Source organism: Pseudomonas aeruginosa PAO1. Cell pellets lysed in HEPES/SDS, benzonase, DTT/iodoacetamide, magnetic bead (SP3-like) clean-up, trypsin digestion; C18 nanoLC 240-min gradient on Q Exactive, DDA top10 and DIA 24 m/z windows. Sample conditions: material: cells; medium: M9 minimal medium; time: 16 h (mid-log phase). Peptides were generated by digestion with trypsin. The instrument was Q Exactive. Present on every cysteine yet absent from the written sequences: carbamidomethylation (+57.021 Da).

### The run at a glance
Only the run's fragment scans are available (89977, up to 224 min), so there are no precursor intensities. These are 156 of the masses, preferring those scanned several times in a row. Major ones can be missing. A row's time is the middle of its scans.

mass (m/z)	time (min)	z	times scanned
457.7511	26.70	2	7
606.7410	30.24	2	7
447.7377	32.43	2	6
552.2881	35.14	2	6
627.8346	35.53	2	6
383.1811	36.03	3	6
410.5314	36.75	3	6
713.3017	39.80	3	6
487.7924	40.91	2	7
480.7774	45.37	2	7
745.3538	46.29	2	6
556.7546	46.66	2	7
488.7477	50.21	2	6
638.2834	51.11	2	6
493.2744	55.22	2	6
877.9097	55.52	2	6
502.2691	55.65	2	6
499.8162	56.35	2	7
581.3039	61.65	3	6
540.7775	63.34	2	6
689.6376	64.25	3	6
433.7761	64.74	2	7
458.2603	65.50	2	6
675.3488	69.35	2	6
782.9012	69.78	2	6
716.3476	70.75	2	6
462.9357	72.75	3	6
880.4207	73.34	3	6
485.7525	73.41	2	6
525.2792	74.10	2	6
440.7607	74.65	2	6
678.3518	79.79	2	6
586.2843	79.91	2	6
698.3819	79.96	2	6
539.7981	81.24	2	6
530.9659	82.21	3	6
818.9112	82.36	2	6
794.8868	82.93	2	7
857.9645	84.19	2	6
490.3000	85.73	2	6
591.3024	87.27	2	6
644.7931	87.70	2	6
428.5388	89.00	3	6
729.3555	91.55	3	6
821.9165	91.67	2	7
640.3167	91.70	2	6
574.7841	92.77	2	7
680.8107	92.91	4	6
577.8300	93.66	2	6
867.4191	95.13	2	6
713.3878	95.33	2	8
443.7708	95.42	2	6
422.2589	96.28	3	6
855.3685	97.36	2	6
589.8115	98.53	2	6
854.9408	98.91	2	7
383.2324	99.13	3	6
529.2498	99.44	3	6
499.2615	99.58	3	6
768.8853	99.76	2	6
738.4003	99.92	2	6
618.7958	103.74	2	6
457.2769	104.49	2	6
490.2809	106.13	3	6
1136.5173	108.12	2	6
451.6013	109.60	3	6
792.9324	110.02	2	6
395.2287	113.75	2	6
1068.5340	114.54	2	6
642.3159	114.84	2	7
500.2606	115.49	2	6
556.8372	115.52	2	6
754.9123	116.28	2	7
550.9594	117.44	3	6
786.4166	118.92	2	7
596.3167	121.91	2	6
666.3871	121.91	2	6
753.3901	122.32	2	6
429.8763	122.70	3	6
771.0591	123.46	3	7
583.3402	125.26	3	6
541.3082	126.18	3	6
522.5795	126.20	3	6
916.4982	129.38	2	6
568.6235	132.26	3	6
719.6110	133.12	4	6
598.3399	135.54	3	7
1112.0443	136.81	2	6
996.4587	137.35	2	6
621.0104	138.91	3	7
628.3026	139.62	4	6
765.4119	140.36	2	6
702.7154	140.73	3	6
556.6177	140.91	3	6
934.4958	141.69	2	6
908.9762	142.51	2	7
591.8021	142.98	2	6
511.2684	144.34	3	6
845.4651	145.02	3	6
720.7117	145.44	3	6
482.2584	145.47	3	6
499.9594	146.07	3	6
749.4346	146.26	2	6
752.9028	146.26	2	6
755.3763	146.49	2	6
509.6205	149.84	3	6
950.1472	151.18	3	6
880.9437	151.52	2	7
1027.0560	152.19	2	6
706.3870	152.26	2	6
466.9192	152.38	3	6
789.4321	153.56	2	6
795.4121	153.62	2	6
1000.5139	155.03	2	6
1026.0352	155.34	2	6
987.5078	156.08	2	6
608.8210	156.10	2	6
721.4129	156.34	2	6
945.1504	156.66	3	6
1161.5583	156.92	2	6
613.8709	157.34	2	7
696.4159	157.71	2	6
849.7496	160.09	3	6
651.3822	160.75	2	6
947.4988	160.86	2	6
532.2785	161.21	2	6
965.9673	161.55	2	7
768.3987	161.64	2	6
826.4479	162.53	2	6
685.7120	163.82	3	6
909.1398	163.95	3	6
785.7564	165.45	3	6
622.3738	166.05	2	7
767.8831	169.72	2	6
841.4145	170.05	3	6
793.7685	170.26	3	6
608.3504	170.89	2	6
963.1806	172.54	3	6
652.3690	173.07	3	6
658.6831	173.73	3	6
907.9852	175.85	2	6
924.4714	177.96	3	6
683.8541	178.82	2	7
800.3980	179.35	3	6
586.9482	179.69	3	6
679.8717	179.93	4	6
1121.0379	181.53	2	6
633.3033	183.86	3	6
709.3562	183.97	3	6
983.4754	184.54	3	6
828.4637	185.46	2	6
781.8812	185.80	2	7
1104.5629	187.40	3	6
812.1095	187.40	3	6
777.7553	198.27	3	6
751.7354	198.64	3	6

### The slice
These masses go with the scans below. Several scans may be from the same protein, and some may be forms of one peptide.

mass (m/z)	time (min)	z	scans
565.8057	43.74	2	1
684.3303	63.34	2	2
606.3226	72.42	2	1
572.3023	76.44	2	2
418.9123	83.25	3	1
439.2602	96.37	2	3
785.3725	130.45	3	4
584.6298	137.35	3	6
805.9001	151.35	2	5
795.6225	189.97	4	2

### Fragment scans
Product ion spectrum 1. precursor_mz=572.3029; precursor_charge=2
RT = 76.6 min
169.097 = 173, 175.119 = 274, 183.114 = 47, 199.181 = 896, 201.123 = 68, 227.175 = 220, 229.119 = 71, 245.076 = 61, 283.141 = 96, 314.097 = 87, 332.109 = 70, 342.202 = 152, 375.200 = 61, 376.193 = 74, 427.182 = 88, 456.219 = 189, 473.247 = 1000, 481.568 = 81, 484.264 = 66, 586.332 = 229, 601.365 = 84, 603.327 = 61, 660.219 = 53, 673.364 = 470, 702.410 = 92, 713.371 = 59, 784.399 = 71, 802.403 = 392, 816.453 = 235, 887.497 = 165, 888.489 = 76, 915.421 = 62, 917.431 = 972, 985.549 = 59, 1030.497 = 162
Peak labels:
mz,ion
175.119,y1
376.193,y3
473.247,y4
586.332,y5
673.364,y6
802.403,y7
917.431,y8
227.175,b2
342.202,b3
456.219,y4-NH3
784.399,y7-H2O
199.181,a2
183.114,int SL-H2O
201.123,int SL
229.119,int LD
245.076,int DE
314.097,int DES-H2O
332.109,int DES
Putative peptide: LLDESLPSNR
P(correct): 0.99

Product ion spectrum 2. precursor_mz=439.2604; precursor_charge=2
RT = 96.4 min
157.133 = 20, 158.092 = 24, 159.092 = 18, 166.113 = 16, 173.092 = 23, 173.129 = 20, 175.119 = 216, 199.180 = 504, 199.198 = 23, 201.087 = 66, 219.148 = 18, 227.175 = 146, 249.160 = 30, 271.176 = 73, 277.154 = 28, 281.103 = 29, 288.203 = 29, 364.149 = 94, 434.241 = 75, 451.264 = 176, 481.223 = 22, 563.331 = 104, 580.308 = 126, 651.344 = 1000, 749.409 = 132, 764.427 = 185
Peak labels:
mz,ion
175.119,y1
288.203,y2
451.264,y3
580.308,y4
651.344,y5
764.427,y6
227.175,b2
158.092,y1-NH3
271.176,y2-NH3
434.241,y3-NH3
199.180,a2
173.092,int AE-CO
201.087,int AE
249.160,int YI-CO
277.154,int YI
364.149,int AEY
Putative peptide: LLAEYIR
P(correct): 0.50
Alternatives: LLAEYLR - 0.50
I/L variants: identical fragment masses.

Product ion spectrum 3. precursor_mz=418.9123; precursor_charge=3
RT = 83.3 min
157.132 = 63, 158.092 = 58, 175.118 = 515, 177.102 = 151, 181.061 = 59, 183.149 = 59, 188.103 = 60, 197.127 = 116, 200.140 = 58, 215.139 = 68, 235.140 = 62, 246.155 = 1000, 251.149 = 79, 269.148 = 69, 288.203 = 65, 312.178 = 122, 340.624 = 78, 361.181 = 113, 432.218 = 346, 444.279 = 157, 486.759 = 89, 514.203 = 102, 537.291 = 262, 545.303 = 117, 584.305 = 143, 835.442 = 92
Peak labels:
mz,ion
175.118,y1
246.155,y2
361.181,y3
432.218,y4
545.303,y5
158.092,y1-NH3
Putative peptide: IKPLEGALADAR as its M+1 isotope
P(correct): 0.90

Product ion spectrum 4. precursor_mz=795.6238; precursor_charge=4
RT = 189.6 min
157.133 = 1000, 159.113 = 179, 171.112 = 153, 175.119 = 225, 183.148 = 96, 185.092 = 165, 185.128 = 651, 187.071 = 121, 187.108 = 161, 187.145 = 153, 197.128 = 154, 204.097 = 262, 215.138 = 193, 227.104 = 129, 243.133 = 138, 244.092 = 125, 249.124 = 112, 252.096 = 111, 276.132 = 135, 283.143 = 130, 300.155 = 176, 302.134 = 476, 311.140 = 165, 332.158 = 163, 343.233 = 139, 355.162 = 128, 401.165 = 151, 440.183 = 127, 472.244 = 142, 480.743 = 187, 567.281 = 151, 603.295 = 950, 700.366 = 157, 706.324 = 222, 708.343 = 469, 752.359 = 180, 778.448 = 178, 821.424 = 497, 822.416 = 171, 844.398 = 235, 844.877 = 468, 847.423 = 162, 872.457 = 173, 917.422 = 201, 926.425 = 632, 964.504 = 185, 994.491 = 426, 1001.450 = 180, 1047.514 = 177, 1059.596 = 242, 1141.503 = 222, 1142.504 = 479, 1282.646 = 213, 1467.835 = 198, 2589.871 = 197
Peak labels: nothing assigned
Putative peptide: none found

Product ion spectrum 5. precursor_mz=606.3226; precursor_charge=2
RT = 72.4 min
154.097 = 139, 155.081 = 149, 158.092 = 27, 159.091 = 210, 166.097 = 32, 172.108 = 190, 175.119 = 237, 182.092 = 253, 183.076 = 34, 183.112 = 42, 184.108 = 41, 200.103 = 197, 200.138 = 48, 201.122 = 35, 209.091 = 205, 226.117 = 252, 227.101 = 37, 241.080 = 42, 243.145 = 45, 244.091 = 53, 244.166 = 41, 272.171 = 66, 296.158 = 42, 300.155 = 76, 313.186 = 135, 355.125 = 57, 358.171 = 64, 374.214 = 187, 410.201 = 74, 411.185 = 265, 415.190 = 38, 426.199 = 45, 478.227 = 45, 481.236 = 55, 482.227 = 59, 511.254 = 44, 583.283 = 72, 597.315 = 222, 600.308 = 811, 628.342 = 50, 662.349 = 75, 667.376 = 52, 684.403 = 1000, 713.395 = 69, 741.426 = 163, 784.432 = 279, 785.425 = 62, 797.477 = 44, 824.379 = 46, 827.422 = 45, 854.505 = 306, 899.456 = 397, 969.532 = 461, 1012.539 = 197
Peak labels:
mz,ion
175.119,y1
374.214,y3
600.308,y5
713.395,y6
784.432,y7
899.456,y8
1012.539,y9
200.103,b2
313.186,b3
158.092,y1-NH3
583.283,y5-NH3
182.092,b2-H2O
183.076,b2-NH3
296.158,b3-NH3
410.201,b4-H2O
411.185,b4-NH3
481.236,b5-H2O
482.227,b5-NH3
172.108,a2
597.315,precursor-H2O++
209.091,int PE-H2O
227.101,int PE
300.155,int AID
426.199,int PEAQ
Putative peptide: QAIDALPEAQR
P(correct): 0.99

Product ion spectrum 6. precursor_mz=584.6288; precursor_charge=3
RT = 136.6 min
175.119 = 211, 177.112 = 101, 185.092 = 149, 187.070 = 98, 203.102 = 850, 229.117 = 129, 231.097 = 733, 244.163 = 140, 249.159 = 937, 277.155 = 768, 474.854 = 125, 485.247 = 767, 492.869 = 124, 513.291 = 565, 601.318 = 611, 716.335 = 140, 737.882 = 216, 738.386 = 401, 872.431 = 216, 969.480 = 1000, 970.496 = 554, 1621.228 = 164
Peak labels:
mz,ion
175.119,y1
601.318,y5
716.335,y6
872.431,y8
969.480,y9
485.247,y9++
231.097,b2
203.102,a2
249.159,int LY-CO
277.155,int LY
Putative peptide: TELYLYPGVDHAFAR
P(correct): 0.90

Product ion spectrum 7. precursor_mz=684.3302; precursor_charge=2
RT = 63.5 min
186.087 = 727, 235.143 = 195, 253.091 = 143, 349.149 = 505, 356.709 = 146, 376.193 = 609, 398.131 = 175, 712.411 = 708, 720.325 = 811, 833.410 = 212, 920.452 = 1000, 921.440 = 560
Peak labels:
mz,ion
376.193,y4
720.325,y8
833.410,y9
186.087,b2
349.149,b3
Putative peptide: GQYVSIAASDGSGR
P(correct): 0.90

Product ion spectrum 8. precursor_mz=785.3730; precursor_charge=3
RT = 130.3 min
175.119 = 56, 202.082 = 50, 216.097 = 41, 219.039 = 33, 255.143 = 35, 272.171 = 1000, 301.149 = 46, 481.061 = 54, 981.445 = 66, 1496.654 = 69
Peak labels:
mz,ion
175.119,y1
272.171,y2
981.445,y9
202.082,b3
301.149,b4
255.143,y2-NH3
216.097,int SQ
Putative peptide: SGGVSQAPFDSLNLGAHVDDDPR
P(correct): 0.60

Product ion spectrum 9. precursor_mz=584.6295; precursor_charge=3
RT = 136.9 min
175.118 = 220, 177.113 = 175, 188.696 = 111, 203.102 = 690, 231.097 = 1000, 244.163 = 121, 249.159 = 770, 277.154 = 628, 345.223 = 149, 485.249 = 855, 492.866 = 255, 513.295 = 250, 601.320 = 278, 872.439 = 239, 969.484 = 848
The same precursor as scan 6 and at about the same time. The peaks in common include that scan's b2, y1, y5, y8, y9 and y9++.
Peak labels:
mz,ion
175.118,y1
601.320,y5
872.439,y8
969.484,y9
485.249,y9++
231.097,b2
203.102,a2
249.159,int LY-CO
277.154,int LY
Putative peptide: TELYLYPGVDHAFAR
P(correct): 0.90

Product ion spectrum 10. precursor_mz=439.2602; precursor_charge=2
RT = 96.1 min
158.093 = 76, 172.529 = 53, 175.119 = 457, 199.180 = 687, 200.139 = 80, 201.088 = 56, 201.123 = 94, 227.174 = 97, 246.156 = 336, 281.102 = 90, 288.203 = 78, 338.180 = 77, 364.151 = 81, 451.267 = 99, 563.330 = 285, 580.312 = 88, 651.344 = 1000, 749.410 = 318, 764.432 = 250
Peak labels:
mz,ion
175.119,y1
288.203,y2
451.267,y3
580.312,y4
651.344,y5
764.432,y6
227.174,b2
158.093,y1-NH3
199.180,a2
201.088,int AE
364.151,int AEY
Putative peptide: LLAEYIR
P(correct): 0.50
Alternatives: LLAEYLR - 0.50
I/L variants: identical fragment masses.

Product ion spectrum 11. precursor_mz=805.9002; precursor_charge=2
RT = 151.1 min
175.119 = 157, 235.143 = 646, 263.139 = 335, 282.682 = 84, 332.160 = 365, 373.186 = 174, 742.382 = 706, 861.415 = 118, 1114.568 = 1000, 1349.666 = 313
Peak labels:
mz,ion
175.119,y1
742.382,y6
1114.568,y9
263.139,b2
332.160,b3-H2O
235.143,a2
373.186,int PFQ
Putative peptide: YVSFPFQPQNLDR
P(correct): 0.90

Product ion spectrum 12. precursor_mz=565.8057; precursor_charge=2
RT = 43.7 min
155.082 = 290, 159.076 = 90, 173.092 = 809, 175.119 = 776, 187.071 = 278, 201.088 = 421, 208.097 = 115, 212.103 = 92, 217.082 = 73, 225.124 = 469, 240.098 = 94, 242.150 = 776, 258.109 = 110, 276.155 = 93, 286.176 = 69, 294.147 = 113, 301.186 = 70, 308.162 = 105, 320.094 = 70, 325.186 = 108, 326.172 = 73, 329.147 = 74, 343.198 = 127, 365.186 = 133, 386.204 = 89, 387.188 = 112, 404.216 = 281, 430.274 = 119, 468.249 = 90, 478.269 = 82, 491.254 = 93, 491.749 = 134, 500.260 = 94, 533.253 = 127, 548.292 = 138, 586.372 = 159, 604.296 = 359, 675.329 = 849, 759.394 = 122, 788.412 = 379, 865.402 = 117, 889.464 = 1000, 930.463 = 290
Peak labels:
mz,ion
276.155,y2
404.216,y3
533.253,y4
604.296,y5
675.329,y6
788.412,y7
889.464,y8
242.150,b2
343.198,b3
386.204,y3-H2O
387.188,y3-NH3
500.260,y9-H2O++
225.124,b2-NH3
325.186,b3-H2O
326.172,b3-NH3
173.092,int AE-CO
201.088,int AE
240.098,int EQ-H2O
258.109,int EQ
286.176,int TLA
329.147,int AEQ
Putative peptide: LQTLAAEQEK
P(correct): 0.99

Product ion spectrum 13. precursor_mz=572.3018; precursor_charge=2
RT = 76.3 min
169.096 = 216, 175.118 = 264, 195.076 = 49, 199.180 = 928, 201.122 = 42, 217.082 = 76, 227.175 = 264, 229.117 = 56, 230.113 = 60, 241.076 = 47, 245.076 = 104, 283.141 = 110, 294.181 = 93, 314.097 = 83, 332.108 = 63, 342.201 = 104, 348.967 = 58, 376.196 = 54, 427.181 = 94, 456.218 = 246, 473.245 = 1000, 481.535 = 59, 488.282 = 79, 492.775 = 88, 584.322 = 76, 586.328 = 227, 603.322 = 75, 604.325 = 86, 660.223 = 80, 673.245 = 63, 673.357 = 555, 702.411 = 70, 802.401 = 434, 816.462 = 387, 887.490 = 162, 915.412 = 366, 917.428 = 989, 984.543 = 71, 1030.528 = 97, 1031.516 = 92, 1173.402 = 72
Same precursor as scan 1 and at about the same time. Shared peaks include scan 1's b3, y1, y3, y4, y5, y6, y7 and y8.
Peak labels:
mz,ion
175.118,y1
376.196,y3
473.245,y4
586.328,y5
673.357,y6
802.401,y7
917.428,y8
227.175,b2
342.201,b3
456.218,y4-NH3
199.180,a2
201.122,int SL
217.082,int ES
229.117,int LD
245.076,int DE
314.097,int DES-H2O
332.108,int DES
Putative peptide: LLDESLPSNR
P(correct): 0.99

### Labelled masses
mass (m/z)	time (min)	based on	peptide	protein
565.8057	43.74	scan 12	LQTLAAEQEK	Chromosome segregation ATPase (Q9HW41)
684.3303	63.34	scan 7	GQYVSIAASDGSGR	Dienelactone hydrolase family protein (Q9I0F6)
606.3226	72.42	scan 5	QAIDALPEAQR	quiP
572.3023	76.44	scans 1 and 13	LLDESLPSNR	Dienelactone hydrolase family protein (Q9I0F6)
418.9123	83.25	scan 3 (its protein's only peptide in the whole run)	IKPLEGALADAR as its M+1 isotope	trmD (rests on one peptide)
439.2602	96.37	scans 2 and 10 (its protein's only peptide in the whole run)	LLAEYIR (I or L uncertain)	trmD (rests on one peptide)
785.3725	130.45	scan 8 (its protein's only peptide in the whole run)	SGGVSQAPFDSLNLGAHVDDDPR (uncertain)	PA4543, if the peptide is right (rests on one peptide)
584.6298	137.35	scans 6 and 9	TELYLYPGVDHAFAR	Dienelactone hydrolase family protein (Q9I0F6)
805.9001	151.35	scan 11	YVSFPFQPQNLDR	quiP
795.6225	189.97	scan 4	unknown	-

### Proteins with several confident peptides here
- Scans 1, 6, 7, 9 and 13: 3 peptides of Dienelactone hydrolase family protein (PA2682, Q9I0F6). These scans cover residues 2-15, 192-206 and 391-400 of its 413 residues.
- Scans 2, 3 and 10: 2 peptides of tRNA (guanine-N(1)-)-methyltransferase (trmD, Q9HXQ1). These scans cover residues 68-79 and 241-247 of its 252 residues.
- Scans 5 and 11: 2 peptides of Acyl-homoserine lactone acylase QuiP (quiP, Q9I4U2). These scans cover residues 587-597 and 822-834 of its 847 residues.